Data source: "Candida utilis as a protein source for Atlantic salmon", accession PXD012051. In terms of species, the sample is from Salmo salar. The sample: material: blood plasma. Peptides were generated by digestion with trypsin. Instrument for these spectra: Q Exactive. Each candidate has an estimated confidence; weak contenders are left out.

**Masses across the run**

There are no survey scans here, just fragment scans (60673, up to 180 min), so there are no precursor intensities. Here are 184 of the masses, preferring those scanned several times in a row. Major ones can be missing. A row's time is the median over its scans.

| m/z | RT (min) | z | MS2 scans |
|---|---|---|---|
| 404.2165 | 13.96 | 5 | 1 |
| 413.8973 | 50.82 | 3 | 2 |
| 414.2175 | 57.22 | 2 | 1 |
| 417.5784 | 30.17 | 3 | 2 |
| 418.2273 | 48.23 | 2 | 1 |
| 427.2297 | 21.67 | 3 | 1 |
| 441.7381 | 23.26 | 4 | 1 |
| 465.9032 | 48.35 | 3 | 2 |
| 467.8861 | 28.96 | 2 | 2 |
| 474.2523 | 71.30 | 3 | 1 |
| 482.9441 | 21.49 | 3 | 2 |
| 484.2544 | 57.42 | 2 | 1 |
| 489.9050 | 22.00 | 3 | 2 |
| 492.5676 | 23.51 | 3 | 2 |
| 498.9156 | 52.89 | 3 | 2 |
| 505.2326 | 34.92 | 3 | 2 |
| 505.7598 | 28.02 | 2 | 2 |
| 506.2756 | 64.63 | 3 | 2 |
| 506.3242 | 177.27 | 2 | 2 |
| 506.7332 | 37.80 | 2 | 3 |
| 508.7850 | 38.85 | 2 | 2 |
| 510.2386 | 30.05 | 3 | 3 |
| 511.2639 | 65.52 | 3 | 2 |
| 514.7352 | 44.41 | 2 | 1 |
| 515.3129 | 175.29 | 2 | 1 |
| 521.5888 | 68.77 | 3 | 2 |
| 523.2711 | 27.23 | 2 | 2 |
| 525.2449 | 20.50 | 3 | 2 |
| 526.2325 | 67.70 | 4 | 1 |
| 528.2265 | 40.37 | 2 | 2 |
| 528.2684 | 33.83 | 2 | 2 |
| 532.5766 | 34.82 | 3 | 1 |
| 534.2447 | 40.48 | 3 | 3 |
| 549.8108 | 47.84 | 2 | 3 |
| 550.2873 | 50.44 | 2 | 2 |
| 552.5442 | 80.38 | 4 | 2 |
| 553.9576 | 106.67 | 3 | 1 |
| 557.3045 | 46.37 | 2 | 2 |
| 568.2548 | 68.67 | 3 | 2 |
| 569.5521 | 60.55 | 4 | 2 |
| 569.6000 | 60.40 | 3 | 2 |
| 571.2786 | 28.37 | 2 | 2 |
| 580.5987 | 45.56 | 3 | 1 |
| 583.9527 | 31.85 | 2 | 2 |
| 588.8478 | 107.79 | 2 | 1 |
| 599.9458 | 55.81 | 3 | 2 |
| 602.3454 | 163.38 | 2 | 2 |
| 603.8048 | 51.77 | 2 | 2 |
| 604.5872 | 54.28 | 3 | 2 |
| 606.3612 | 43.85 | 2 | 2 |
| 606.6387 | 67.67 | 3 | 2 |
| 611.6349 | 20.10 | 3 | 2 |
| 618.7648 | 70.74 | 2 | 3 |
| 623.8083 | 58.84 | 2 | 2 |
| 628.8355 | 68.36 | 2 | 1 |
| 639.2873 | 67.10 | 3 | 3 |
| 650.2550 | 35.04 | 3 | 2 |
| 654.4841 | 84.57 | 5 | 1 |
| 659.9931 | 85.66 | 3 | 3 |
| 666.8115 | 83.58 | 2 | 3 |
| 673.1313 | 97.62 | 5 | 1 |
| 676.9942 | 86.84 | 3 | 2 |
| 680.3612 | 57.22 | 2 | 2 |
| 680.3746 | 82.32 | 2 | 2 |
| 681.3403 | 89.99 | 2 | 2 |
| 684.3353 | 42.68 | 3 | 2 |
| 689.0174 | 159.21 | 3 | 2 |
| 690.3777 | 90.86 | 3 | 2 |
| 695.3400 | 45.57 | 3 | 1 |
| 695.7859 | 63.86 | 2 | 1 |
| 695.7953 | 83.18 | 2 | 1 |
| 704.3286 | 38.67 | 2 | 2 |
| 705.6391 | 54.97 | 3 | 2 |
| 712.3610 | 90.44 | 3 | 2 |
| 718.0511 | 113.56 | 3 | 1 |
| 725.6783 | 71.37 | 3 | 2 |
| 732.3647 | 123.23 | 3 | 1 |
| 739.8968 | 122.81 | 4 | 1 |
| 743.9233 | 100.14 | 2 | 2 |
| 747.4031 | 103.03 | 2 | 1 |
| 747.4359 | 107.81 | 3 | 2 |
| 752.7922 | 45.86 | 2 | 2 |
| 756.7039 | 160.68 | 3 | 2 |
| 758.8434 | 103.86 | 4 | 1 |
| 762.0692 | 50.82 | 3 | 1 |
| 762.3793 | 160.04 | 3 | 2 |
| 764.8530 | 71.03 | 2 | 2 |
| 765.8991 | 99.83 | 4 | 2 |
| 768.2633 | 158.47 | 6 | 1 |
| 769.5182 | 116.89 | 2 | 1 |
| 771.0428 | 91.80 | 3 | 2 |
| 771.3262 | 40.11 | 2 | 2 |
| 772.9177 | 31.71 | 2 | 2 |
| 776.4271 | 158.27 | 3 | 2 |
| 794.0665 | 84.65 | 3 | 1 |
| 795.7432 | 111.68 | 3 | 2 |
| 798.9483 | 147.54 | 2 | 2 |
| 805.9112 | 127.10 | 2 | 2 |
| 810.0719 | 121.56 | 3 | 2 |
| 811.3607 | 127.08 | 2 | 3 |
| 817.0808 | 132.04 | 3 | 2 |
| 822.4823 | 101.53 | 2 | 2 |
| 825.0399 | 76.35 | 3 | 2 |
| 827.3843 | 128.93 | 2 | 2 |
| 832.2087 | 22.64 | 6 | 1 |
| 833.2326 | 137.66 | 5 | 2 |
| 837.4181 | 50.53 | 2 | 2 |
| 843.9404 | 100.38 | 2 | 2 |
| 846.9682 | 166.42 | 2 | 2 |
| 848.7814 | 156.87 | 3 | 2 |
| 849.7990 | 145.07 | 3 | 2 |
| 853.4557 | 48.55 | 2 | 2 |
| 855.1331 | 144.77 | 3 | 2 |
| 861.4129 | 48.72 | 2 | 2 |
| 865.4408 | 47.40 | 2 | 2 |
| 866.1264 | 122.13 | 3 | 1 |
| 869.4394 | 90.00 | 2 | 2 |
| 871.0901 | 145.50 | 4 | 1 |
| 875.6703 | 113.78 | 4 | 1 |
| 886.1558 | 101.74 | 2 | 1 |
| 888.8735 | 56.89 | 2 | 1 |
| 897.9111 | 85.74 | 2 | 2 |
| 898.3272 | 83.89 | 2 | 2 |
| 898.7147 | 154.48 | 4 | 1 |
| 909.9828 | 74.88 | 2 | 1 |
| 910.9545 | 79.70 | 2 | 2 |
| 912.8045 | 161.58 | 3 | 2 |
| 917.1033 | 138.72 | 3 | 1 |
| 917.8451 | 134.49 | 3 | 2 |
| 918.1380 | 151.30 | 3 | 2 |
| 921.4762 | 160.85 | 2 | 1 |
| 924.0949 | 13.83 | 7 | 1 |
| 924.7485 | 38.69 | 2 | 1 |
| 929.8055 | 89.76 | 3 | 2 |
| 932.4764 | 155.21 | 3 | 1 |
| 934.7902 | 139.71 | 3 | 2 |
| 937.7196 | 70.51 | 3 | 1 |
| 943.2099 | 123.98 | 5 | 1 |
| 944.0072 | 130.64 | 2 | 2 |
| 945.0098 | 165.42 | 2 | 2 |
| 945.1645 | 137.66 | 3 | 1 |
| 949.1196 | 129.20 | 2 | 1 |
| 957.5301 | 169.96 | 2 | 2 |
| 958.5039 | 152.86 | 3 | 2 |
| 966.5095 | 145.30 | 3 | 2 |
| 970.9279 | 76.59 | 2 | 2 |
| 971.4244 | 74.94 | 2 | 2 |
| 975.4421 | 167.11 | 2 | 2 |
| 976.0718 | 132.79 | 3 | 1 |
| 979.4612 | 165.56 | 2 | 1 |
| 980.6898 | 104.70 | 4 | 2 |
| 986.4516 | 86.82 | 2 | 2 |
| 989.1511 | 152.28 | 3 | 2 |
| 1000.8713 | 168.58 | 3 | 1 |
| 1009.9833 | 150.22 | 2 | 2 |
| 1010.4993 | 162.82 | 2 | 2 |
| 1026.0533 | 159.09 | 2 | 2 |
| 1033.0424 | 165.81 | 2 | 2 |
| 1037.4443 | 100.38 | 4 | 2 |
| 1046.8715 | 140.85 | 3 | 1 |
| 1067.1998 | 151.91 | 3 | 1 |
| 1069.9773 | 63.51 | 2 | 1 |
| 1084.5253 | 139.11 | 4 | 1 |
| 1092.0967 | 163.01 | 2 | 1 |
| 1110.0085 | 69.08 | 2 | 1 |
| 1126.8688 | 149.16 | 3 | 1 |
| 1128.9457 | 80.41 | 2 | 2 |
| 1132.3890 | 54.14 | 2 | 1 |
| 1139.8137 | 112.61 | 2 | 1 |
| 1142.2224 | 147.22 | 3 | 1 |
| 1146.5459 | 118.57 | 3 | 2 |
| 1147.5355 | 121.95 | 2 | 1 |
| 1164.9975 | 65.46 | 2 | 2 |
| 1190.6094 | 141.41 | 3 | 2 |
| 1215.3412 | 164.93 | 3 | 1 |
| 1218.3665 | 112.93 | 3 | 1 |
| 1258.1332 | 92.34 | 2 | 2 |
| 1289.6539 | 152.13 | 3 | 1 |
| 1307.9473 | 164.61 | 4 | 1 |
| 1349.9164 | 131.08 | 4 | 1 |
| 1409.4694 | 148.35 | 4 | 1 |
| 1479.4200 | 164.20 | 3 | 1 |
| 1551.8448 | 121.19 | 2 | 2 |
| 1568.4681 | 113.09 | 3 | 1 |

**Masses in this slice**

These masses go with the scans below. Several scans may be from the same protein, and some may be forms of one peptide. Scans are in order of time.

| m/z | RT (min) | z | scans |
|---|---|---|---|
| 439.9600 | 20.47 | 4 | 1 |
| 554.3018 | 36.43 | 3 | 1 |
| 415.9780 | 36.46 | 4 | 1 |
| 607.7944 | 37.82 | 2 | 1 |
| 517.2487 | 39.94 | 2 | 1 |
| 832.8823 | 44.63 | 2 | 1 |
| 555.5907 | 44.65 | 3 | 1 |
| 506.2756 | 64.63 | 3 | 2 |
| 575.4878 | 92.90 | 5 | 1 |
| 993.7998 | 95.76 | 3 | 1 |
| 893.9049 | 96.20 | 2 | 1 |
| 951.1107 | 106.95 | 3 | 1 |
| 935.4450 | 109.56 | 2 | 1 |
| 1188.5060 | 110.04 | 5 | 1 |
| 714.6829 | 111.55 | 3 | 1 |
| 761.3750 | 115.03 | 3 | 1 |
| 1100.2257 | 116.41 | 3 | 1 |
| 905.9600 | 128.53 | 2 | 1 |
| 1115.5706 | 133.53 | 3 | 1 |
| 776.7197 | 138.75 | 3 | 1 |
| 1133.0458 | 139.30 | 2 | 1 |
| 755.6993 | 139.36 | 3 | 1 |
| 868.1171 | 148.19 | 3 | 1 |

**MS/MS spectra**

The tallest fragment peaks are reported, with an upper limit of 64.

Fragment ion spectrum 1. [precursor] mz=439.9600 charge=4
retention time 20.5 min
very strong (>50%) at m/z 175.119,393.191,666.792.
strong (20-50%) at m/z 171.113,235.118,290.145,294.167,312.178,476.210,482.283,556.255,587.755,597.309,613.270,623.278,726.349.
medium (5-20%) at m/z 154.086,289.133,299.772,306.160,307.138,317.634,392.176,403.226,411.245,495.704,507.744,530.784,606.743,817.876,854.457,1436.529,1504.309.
Proposed peptide: RHVSC(+57.02)VEYIHGEDR [0.90]
Matched peaks:
175.119 → y1
290.145 → y2
294.167 → b2
307.138 → y5^2
476.210 → y4
613.270 → y5
623.278 → b5-NH3
726.349 → y6

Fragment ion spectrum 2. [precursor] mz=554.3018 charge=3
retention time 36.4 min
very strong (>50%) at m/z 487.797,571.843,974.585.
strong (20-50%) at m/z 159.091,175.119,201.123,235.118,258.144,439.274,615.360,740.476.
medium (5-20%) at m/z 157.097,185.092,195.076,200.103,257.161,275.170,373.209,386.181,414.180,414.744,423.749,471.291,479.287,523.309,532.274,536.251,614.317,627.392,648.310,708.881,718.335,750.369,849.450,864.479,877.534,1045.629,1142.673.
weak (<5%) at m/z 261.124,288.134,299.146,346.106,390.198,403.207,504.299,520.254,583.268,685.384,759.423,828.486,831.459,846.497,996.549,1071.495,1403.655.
Proposed peptide: SGTWSPAPHIRPVQK [0.99]
Matched peaks:
157.097 → internal-SP-CO
159.091 → imm(W)
185.092 → internal-SP
235.118 → internal-PH
257.161 → y2-H2O
258.144 → y2-NH3
275.170 → y2
288.134 → internal-TW
403.207 → internal-PAPH
414.180 → b4-H2O
439.274 → y7^2
471.291 → y4
479.287 → y8-NH3^2
487.797 → y8^2
571.843 → y10^2
615.360 → y11^2
627.392 → y5
740.476 → y6
877.534 → y7
974.585 → y8
1045.629 → y9
1142.673 → y10

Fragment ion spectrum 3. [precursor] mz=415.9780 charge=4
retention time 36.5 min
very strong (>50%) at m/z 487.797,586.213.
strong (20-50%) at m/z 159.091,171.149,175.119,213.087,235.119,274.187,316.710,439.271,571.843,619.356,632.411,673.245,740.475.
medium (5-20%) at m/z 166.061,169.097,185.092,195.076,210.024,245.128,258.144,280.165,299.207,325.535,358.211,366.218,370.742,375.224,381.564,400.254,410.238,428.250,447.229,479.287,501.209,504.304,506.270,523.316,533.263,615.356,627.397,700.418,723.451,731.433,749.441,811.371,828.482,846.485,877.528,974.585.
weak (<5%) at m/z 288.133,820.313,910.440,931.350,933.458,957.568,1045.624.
The same neutral mass as scan 2, at another charge and at about the same time. Shared peaks include scan 2's y6, y7, y7^2, y8, y8^2, y9, y10^2 and y11^2.
Proposed peptide: SGTWSPAPHIRPVQK [0.99]
Matched peaks:
159.091 → imm(W)
258.144 → y2-NH3
325.535 → y8^3
370.742 → y6^2
381.564 → y10^3
439.271 → y7^2
479.287 → y8-NH3^2
487.797 → y8^2
501.209 → b5-H2O
504.304 → internal-PHIR
523.316 → y9^2
571.843 → y10^2
615.356 → y11^2
627.397 → y5
723.451 → y6-NH3
740.475 → y6
877.528 → y7
957.568 → y8-NH3
974.585 → y8
1045.624 → y9

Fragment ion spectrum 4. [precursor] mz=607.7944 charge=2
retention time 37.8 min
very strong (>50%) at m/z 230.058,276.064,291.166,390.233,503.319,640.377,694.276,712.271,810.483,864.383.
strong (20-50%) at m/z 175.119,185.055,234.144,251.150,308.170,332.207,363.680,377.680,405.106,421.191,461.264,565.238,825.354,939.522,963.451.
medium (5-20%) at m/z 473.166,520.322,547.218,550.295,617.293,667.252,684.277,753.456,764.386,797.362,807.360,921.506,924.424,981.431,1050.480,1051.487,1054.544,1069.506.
Proposed peptide: C(+57.02)DEGLHLVGSK [0.99]
Matched peaks:
234.144 → y2
251.150 → internal-LH
276.064 → b2
291.166 → y3
308.170 → internal-GLH
390.233 → y4
405.106 → b3
461.264 → y9-H2O^2
503.319 → y5
640.377 → y6
684.277 → a6
712.271 → b6
753.456 → y7
797.362 → a7
810.483 → y8
825.354 → b7
921.506 → y9-H2O
924.424 → b8
939.522 → y9
981.431 → b9
1054.544 → y10
Probably co-isolated: EYKVDHSVGLEC(+57.02)TER (3+, m/z 607.95): y1 175.119, y4 565.238, y5 694.276, y6 807.360, y7 864.383, y8 963.451, y9 1050.480

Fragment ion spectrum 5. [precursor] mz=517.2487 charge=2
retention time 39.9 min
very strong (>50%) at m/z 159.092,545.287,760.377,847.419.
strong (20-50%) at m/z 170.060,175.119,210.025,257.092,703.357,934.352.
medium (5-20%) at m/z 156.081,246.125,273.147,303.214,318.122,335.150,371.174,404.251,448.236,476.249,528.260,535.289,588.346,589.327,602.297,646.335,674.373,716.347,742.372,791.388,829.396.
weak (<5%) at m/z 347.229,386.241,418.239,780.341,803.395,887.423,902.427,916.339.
Proposed peptide: WSGGTPIC(+57.02)R [0.99]
Matched peaks:
159.092 → imm(W)
175.119 → y1
246.125 → a2
273.147 → y4^2
318.122 → y2-NH3
335.150 → y2
371.174 → internal-PIC(+57.02)
448.236 → y3
528.260 → y4-NH3
545.287 → y4
646.335 → y5
703.357 → y6
742.372 → y7-H2O
760.377 → y7
829.396 → y8-H2O

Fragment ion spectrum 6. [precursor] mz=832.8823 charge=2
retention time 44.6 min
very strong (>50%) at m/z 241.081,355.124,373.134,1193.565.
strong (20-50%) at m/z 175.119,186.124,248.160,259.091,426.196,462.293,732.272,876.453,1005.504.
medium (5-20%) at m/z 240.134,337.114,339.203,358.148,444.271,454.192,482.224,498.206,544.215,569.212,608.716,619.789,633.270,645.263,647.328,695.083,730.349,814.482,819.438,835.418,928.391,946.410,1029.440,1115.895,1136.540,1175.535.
Proposed peptide: EENVGMEGGHYTLTK [0.99]
Matched peaks:
241.081 → b2-H2O
248.160 → y2
259.091 → b2
355.124 → b3-H2O
358.148 → internal-GHY
373.134 → b3
454.192 → b4-H2O
462.293 → y4
819.438 → y7
876.453 → y8
1005.504 → y9
1136.540 → y10
1175.535 → y11-H2O
1193.565 → y11

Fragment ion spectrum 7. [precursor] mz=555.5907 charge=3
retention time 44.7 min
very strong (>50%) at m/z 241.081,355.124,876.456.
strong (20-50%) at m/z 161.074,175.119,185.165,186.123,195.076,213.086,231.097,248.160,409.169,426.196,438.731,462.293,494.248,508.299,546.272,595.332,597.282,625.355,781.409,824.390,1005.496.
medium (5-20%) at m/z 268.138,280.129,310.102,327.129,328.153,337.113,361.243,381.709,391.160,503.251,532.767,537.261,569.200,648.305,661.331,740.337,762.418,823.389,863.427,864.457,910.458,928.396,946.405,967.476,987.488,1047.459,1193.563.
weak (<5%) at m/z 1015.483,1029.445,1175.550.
The same neutral mass as scan 6, in a different charge state and at about the same time. Shared peaks include scan 6's y2, y4, y8, y9 and y11.
Proposed peptide: EENVGMEGGHYTLTK [0.99]
Matched peaks:
231.097 → a2
241.081 → b2-H2O
248.160 → y2
355.124 → b3-H2O
361.243 → y3
381.709 → y6^2
438.731 → y8^2
462.293 → y4
494.248 → y9-H2O^2
503.251 → y9^2
597.282 → y11^2
625.355 → y5
762.418 → y6
876.456 → y8
987.488 → y9-H2O
1005.496 → y9
1175.550 → y11-H2O
1193.563 → y11

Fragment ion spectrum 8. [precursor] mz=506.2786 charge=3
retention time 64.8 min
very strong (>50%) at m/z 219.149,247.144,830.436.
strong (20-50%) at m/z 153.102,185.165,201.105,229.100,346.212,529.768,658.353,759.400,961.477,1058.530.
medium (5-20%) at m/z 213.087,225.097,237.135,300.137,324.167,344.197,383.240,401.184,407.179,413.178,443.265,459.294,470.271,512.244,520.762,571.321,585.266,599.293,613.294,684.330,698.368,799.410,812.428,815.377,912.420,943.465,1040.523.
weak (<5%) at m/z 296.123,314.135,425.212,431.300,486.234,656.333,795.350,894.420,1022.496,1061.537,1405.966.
Proposed peptide: VFVIPMATSTSHVK [0.99]
Matched peaks:
201.105 → internal-PM-CO
219.149 → a2
225.097 → internal-SH
229.100 → internal-PM
237.135 → internal-HV
247.144 → b2
300.137 → internal-PMA
324.167 → internal-SHV
346.212 → b3
383.240 → y3
401.184 → internal-PMAT
413.178 → internal-STSH
425.212 → internal-TSHV
431.300 → a4
459.294 → b4
470.271 → y4
520.762 → y10-H2O^2
529.768 → y10^2
571.321 → y5
658.353 → y6
759.400 → y7
812.428 → y8-H2O
830.436 → y8
943.465 → y9-H2O
961.477 → y9
1040.523 → y10-H2O
1058.530 → y10

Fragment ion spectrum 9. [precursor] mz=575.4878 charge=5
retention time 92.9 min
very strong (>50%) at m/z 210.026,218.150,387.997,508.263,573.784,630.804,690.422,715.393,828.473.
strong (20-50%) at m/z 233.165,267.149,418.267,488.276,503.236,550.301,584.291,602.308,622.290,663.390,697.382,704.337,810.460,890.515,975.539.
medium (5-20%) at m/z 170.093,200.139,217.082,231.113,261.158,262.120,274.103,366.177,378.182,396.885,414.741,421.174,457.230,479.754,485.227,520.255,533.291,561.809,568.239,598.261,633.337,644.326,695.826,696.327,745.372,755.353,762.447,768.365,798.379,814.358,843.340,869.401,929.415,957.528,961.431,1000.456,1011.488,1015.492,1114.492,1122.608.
Proposed peptide: EVHHVLIFFTDGAFNMGGRPDDTVAK [0.99]
Matched peaks:
200.139 → y2-H2O
217.082 → internal-TD
218.150 → y2
233.165 → internal-IF-CO
261.158 → internal-IF
262.120 → internal-FN
267.149 → y5^2
274.103 → internal-TDG
366.177 → b3
414.741 → b7^2
418.267 → y4
421.174 → internal-FTDG
479.754 → y9^2
485.227 → b4-H2O
488.276 → b8^2
503.236 → b4
508.263 → y10^2
533.291 → y5
561.809 → b9^2
573.784 → y11^2
584.291 → b5-H2O
602.308 → b5
622.290 → y12-NH3^2
630.804 → y12^2
695.826 → y13-NH3^2
696.327 → y13-NH3^2 iso1
697.382 → b6-H2O
704.337 → y13^2
715.393 → b6
745.372 → y7
768.365 → y15^2
810.460 → b7-H2O
828.473 → b7
957.528 → b8-H2O
975.539 → b8
1122.608 → b9

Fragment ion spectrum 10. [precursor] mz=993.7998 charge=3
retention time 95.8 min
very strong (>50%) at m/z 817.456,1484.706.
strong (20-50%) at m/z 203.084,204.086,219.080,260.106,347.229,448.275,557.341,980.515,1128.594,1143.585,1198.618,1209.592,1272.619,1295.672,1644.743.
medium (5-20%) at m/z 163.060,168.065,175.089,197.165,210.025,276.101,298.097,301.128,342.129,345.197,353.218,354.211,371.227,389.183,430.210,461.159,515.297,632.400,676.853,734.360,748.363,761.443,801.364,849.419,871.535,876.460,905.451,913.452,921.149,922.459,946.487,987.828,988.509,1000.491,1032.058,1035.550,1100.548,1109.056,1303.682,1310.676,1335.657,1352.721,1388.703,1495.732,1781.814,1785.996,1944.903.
Proposed peptide: KLEYGSMLIYHC(+57.02)PDEYYPYPALTR [0.90]
Matched peaks:
276.101 → internal-GSM
342.129 → internal-PDE
353.218 → b3-H2O
371.227 → b3
389.183 → internal-GSML
461.159 → internal-YHC(+57.02)
557.341 → y5
748.363 → b12^2
817.456 → y7
905.451 → b8-NH3
922.459 → b8
980.515 → y8
1035.550 → b9
1143.585 → y9
1198.618 → b10
1272.619 → y10
1335.657 → b11
1484.706 → y12
1495.732 → b12
1644.743 → y13
1781.814 → y14

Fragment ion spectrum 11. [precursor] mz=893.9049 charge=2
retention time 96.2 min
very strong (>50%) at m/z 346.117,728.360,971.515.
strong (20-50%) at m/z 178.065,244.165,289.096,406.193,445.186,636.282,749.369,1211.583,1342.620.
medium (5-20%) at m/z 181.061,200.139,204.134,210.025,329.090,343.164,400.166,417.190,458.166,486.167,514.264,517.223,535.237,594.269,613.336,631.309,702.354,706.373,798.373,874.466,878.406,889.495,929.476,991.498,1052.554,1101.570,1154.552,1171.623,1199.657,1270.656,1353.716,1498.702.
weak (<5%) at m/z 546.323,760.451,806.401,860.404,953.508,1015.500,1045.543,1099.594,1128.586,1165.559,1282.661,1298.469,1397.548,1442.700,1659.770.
Proposed peptide: C(+57.02)QGVMGYLELTESDGK [0.99]
Matched peaks:
204.134 → y2
289.096 → b2
329.090 → b3-NH3
346.117 → b3
406.193 → y4
417.190 → a4
445.186 → b4
517.223 → y5-H2O
535.237 → y5
636.282 → y6
749.369 → y7
860.404 → y8-H2O
878.406 → y8
991.498 → y9
1154.552 → y10
1211.583 → y11
1342.620 → y12
1498.702 → y14

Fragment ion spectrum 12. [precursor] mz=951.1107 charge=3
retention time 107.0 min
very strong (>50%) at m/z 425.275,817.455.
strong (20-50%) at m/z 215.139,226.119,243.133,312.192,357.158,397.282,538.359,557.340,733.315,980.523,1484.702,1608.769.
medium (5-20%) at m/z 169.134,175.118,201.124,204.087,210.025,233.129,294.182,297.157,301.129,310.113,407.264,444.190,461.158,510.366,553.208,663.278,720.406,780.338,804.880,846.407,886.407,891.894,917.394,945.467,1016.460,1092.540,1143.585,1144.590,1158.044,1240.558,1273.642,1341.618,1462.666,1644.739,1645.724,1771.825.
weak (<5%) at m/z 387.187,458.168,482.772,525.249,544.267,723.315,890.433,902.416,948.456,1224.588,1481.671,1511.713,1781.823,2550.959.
Against scan 10, the neutral mass is about 128.07 Da lighter. Recurring here: scan 10's y5, y7, y8, y9, y12 and y13.
Proposed peptide: LEYGSMLIYHC(+57.02)PDEYYPYPALTR [0.90]
Matched peaks:
175.118 → y1
215.139 → a2
243.133 → b2
461.158 → internal-YHC(+57.02)
557.340 → y5
663.278 → b6-H2O
720.406 → y6
817.455 → y7
980.523 → y8
1143.585 → y9
1144.590 → y9 iso1
1484.702 → y12
1644.739 → y13

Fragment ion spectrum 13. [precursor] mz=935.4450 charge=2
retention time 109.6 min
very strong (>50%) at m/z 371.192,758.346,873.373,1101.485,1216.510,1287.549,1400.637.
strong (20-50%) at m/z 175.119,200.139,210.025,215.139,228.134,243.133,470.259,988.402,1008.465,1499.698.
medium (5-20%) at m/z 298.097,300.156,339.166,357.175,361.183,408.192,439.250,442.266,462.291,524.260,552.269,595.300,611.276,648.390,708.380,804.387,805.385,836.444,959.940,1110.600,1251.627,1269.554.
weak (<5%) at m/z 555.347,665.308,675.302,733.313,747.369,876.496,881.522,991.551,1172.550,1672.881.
Proposed peptide: LEQVLADLDDFSYGER [0.99]
Matched peaks:
175.119 → y1
200.139 → internal-QV-CO
215.139 → a2
228.134 → internal-QV
243.133 → b2
300.156 → internal-LAD
339.166 → internal-EQV-H2O
357.175 → internal-EQV
361.183 → y3
371.192 → b3
442.266 → a4
470.259 → b4
611.276 → y5
758.346 → y6
805.385 → y14-H2O^2
873.373 → y7
988.402 → y8
1101.485 → y9
1216.510 → y10
1287.549 → y11
1400.637 → y12
1499.698 → y13

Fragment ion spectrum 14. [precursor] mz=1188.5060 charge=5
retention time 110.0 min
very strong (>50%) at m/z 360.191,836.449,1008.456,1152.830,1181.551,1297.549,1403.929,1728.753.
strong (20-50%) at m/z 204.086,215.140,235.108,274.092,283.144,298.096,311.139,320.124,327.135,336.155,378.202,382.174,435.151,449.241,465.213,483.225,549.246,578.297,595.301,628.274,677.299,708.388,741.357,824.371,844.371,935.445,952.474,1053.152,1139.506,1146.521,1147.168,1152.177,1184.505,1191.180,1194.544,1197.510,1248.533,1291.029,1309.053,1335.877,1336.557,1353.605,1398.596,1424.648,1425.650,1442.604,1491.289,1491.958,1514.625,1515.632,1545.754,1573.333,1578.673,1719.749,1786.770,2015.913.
Proposed peptide: no peptide assigned

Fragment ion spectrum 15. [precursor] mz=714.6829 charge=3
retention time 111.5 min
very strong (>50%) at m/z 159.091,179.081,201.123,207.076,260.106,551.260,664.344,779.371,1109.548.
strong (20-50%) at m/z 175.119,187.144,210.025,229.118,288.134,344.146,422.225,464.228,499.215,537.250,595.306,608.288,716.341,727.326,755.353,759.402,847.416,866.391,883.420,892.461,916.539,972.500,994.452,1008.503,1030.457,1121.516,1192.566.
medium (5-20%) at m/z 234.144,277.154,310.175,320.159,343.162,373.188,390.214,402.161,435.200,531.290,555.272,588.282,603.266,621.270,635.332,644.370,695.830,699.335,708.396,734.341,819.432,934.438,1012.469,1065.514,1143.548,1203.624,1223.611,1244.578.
Proposed peptide: MGTSIM(+15.99)LPTAGGDLDISSAMR selected as M+2 [0.65]; else M(+15.99)GTSIMLPTAGGDLDISSAMR selected as M+2 [0.20]; else MGTSIMLP(+15.99)TAGGDLDISSAMR selected as M+2 [0.05]
Matched peaks under the best match:
175.119 → y1
343.162 → internal-GGDL
344.146 → internal-DLD
464.228 → y4
499.215 → internal-PTAGGD
551.260 → y5
664.344 → y6
695.830 → y14^2
779.371 → y7
847.416 → b8
892.461 → y8
1121.516 → y11
1192.566 → y12
Probably co-isolated: MQLSQSLDNLQQFADSTSK (3+, m/z 714.34): y2 234.144, b2 260.106, b3 373.188, y4 422.225, y5 537.250, b5 588.282, y6 608.288, y7 755.353, y8 883.420

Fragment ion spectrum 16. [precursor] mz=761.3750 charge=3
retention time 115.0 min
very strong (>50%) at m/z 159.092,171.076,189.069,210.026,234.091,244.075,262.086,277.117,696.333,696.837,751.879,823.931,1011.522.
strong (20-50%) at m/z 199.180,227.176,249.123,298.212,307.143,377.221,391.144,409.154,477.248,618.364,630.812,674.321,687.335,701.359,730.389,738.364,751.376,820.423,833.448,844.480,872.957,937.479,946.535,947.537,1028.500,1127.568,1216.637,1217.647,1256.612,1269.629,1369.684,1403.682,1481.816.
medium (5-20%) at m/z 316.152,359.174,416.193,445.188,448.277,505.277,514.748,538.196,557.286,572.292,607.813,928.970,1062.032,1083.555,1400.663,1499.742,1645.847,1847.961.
Proposed peptide: C(+57.02)TFEVWSRPWLSDIQMVK [0.99]
Matched peaks:
159.092 → imm(W)
234.091 → a2
244.075 → b2-H2O
262.086 → b2
316.152 → internal-LSD
359.174 → internal-QMV
377.221 → y3
391.144 → b3-H2O
409.154 → b3
505.277 → y4
538.196 → b4
618.364 → y5
730.389 → y12^2
820.423 → y7
872.957 → y14^2
928.970 → y15-NH3^2
937.479 → y15^2
1216.637 → y10
1217.647 → y10 iso1
1645.847 → y13

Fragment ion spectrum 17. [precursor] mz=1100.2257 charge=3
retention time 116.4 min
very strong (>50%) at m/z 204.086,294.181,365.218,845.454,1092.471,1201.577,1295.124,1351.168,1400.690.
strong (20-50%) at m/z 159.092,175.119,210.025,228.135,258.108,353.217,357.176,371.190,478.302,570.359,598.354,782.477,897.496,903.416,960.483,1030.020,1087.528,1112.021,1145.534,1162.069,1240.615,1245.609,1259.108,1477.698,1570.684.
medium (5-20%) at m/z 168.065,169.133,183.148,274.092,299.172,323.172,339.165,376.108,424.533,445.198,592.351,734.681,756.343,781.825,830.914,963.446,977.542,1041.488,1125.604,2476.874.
Proposed peptide: KLEQVLADLDDFSYGERENVGTNLNLAFK [0.99]
Matched peaks:
228.135 → internal-QV
258.108 → internal-EQ
294.181 → y2
299.172 → internal-NLA
339.165 → internal-EQV-H2O
353.217 → y6^2
357.176 → internal-EQV
365.218 → y3
371.190 → internal-LEQ
478.302 → y4
570.359 → a5
592.351 → y5
598.354 → b5
782.477 → b7
897.496 → b8
903.416 → b16-H2O^2
977.542 → y9
1030.020 → y18^2
1087.528 → y19^2
1112.021 → b19^2
1125.604 → b10
1201.577 → y21^2
1240.615 → b22^2
1259.108 → y22^2
1351.168 → y24^2
1400.690 → y25^2

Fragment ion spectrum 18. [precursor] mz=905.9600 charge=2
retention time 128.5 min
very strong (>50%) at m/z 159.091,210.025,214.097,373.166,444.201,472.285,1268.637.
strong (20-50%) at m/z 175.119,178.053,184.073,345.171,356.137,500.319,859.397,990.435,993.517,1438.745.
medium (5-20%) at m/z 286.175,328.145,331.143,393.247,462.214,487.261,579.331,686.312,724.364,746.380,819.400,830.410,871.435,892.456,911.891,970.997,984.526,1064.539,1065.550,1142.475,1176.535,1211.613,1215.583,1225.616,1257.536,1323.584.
Proposed peptide: WWAVGFATNAQWFVK [0.99]
Matched peaks:
159.091 → imm(W)
345.171 → a2
373.166 → b2
393.247 → y3
444.201 → b3
462.214 → internal-QWF
579.331 → y4
892.456 → y7
993.517 → y8
1064.539 → y9
1065.550 → y9 iso1
1211.613 → y10
1268.637 → y11
1438.745 → y13

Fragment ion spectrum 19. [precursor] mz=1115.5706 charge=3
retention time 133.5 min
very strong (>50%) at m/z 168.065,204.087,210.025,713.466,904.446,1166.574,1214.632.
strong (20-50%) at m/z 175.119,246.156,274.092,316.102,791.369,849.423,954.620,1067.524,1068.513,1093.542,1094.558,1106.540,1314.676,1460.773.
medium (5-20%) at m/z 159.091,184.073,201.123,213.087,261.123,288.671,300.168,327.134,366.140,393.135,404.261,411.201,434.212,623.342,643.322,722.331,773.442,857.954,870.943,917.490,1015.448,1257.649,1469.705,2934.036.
Proposed peptide: RDQYLDIYVFGVGNEIFDEDIQPLVTKR selected as M+2 [0.65]; else RDQYLDIYVFGVGN(+0.98)EIFDEDIQPLVTKR selected as M+1 [0.20]
Matched peaks under the best match:
175.119 → y1
404.261 → y3
713.466 → y6
791.369 → b6
904.446 → b7
954.620 → y8
1067.524 → b8
1166.574 → b9
1460.773 → y12

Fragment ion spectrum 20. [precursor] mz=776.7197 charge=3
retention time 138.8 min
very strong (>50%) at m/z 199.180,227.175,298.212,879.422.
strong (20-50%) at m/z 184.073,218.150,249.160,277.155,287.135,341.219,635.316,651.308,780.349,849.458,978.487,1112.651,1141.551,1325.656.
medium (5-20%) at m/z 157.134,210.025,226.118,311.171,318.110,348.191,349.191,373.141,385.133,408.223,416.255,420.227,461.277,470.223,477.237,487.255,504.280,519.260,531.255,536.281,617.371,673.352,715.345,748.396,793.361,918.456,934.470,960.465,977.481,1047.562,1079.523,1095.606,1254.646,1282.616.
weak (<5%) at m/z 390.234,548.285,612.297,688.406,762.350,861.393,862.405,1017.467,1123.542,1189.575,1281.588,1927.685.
Proposed peptide: LNIYIAMDISDSIVEDQFNK [0.90]; else LINYIAMDISDSIVEDQFNK [0.05]
Matched peaks under the best match:
318.110 → internal-AMD
341.219 → b3
348.191 → internal-YIA
408.223 → y3
461.277 → internal-IYIA
487.255 → b4-NH3
504.280 → b4
519.260 → y4-NH3
536.281 → y4
617.371 → b5
651.308 → y5
688.406 → b6
762.350 → y6-H2O
780.349 → y6
862.405 → y7-NH3
879.422 → y7
934.470 → b8
1047.562 → b9
1079.523 → y9
1281.588 → y11

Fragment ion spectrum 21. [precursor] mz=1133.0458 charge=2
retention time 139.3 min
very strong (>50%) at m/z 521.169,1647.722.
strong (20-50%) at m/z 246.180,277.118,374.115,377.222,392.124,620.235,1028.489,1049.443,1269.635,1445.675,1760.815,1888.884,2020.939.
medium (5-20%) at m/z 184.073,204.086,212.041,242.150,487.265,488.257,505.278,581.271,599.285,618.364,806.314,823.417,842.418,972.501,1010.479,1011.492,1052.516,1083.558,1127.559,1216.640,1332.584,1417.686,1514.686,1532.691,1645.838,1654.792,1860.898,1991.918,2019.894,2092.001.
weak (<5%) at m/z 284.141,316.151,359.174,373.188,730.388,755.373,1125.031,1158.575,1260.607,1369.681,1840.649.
Against scan 16, this peptide measures about 17.03 Da lighter. Shared peaks include scan 16's y3, y4, y5, y10, y12^2 and y13. Moved by the same mass: scan 16's b3 to 392.124, b4 to 521.169.
Proposed peptide: C(+39.99)TFEVWSRPWLSDIQMVK [0.70]
Matched peaks:
242.150 → internal-IQ
246.180 → y2
277.118 → internal-FE
284.141 → internal-PW
316.151 → internal-LSD
359.174 → internal-QMV
373.188 → internal-VWS
374.115 → b3-H2O
377.222 → y3
392.124 → b3
487.265 → y4-H2O
488.257 → y4-NH3
505.278 → y4
521.169 → b4
599.285 → internal-PWLSD
618.364 → y5
620.235 → b5
730.388 → y12^2
806.314 → b6
823.417 → y13^2
1049.443 → b8
1216.640 → y10
1332.584 → b10
1445.675 → b11
1514.686 → b12-H2O
1532.691 → b12
1645.838 → y13
1647.722 → b13
1760.815 → b14
1888.884 → b15
1991.918 → a16
2019.894 → b16

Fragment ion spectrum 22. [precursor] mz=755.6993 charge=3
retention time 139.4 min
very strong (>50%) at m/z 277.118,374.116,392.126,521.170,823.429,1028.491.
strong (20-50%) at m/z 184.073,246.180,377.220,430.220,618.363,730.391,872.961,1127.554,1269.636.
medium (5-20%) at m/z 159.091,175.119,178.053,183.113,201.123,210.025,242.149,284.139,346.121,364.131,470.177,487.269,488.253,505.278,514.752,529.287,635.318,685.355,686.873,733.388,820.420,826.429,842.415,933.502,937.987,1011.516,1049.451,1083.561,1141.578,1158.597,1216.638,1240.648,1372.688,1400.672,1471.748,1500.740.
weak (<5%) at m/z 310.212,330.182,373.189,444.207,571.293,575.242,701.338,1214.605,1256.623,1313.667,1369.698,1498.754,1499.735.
Against scan 16, the neutral mass is about 17.03 Da lighter. The peaks in common include that scan's y3, y4, y5, y7, y10, y12^2 and y14^2. Shifted by that mass: that scan's b3 to 392.126, b4 to 521.170.
Proposed peptide: C(+39.99)TFEVWSRPWLSDIQMVK [0.70]
Matched peaks:
159.091 → imm(W)
183.113 → internal-LS-H2O
201.123 → internal-LS
242.149 → internal-IQ
246.180 → y2
277.118 → internal-FE
284.139 → internal-PW
364.131 → a3
373.189 → internal-VWS
374.116 → b3-H2O
377.220 → y3
392.126 → b3
430.220 → internal-WSR
444.207 → internal-SDIQ
487.269 → y4-H2O
488.253 → y4-NH3
505.278 → y4
521.170 → b4
529.287 → internal-VWSR
618.363 → y5
686.873 → y11^2
730.391 → y12^2
733.388 → y6
820.420 → y7
823.429 → y13^2
872.961 → y14^2
933.502 → y8
1049.451 → b8
1216.638 → y10

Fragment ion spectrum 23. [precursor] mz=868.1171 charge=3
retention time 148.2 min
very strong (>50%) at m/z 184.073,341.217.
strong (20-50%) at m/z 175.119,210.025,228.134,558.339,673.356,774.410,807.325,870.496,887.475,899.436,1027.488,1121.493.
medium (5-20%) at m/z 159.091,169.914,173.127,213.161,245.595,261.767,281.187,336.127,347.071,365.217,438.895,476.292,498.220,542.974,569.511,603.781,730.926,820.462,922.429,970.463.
Proposed peptide: unknown

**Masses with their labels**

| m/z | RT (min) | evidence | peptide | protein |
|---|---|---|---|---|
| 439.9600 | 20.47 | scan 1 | RHVSC(+57.02)VEYIHGEDR | adamts13 |
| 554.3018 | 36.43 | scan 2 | SGTWSPAPHIRPVQK | C3/C5 convertase (A0A1S3RH23) |
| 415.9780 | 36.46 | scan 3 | SGTWSPAPHIRPVQK | C3/C5 convertase (A0A1S3RH23) |
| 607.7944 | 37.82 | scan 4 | C(+57.02)DEGLHLVGSK | C3/C5 convertase (A0A1S3RH23) |
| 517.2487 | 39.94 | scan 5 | WSGGTPIC(+57.02)R | C3/C5 convertase (A0A1S3RH23) |
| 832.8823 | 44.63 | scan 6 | EENVGMEGGHYTLTK | C3/C5 convertase (A0A1S3RH23) |
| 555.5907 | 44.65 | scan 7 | EENVGMEGGHYTLTK | C3/C5 convertase (A0A1S3RH23) |
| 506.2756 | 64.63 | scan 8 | VFVIPMATSTSHVK | Pentraxin family member (P79905) |
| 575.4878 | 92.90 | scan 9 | EVHHVLIFFTDGAFNMGGRPDDTVAK | C3/C5 convertase (A0A1S3RH23) |
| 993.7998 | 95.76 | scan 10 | KLEYGSMLIYHC(+57.02)PDEYYPYPALTR | C3/C5 convertase (A0A1S3RH23) |
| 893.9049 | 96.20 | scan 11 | C(+57.02)QGVMGYLELTESDGK | Ribonuclease-like 3 (A0A1S3RS25) |
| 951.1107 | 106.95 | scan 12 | LEYGSMLIYHC(+57.02)PDEYYPYPALTR | C3/C5 convertase (A0A1S3RH23) |
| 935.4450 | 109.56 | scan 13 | LEQVLADLDDFSYGER | C3/C5 convertase (A0A1S3RH23) |
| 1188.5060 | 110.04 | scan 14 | unlabelled | - |
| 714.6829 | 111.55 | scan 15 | MGTSIM(+15.99)LPTAGGDLDISSAMR selected as M+2 (site uncertain) | LIPO |
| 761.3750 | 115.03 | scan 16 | C(+57.02)TFEVWSRPWLSDIQMVK | CYT |
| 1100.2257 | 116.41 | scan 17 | KLEQVLADLDDFSYGERENVGTNLNLAFK | C3/C5 convertase (A0A1S3RH23) |
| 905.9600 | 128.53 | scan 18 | WWAVGFATNAQWFVK | LIPO |
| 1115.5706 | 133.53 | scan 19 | RDQYLDIYVFGVGNEIFDEDIQPLVTKR selected as M+2 (uncertain) | C3/C5 convertase (A0A1S3RH23) |
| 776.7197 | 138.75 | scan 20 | LNIYIAMDISDSIVEDQFNK | C3/C5 convertase (A0A1S3RH23) |
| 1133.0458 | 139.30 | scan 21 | C(+39.99)TFEVWSRPWLSDIQMVK (uncertain) | CYT, if the peptide is right |
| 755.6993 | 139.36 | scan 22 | C(+39.99)TFEVWSRPWLSDIQMVK (uncertain) | CYT, if the peptide is right |
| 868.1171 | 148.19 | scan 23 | unlabelled | - |

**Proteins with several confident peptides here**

- Scans 2, 3, 4, 5, 6, 7, 9, 10, 12, 13, 17, 19 and 20: 11 peptides of C3/C5 convertase (LOC106602980, A0A1S3RH23). These scans cover residues 32-70, 75-89, 143-151, 186-196, 261-280, 326-354, 373-398 and 411-438 of its 772 residues.
- Scans 15 and 18: 2 peptides of Lipocalin (LIPO, B5XGC5). These scans cover residues 35-49 and 56-76 of its 181 residues.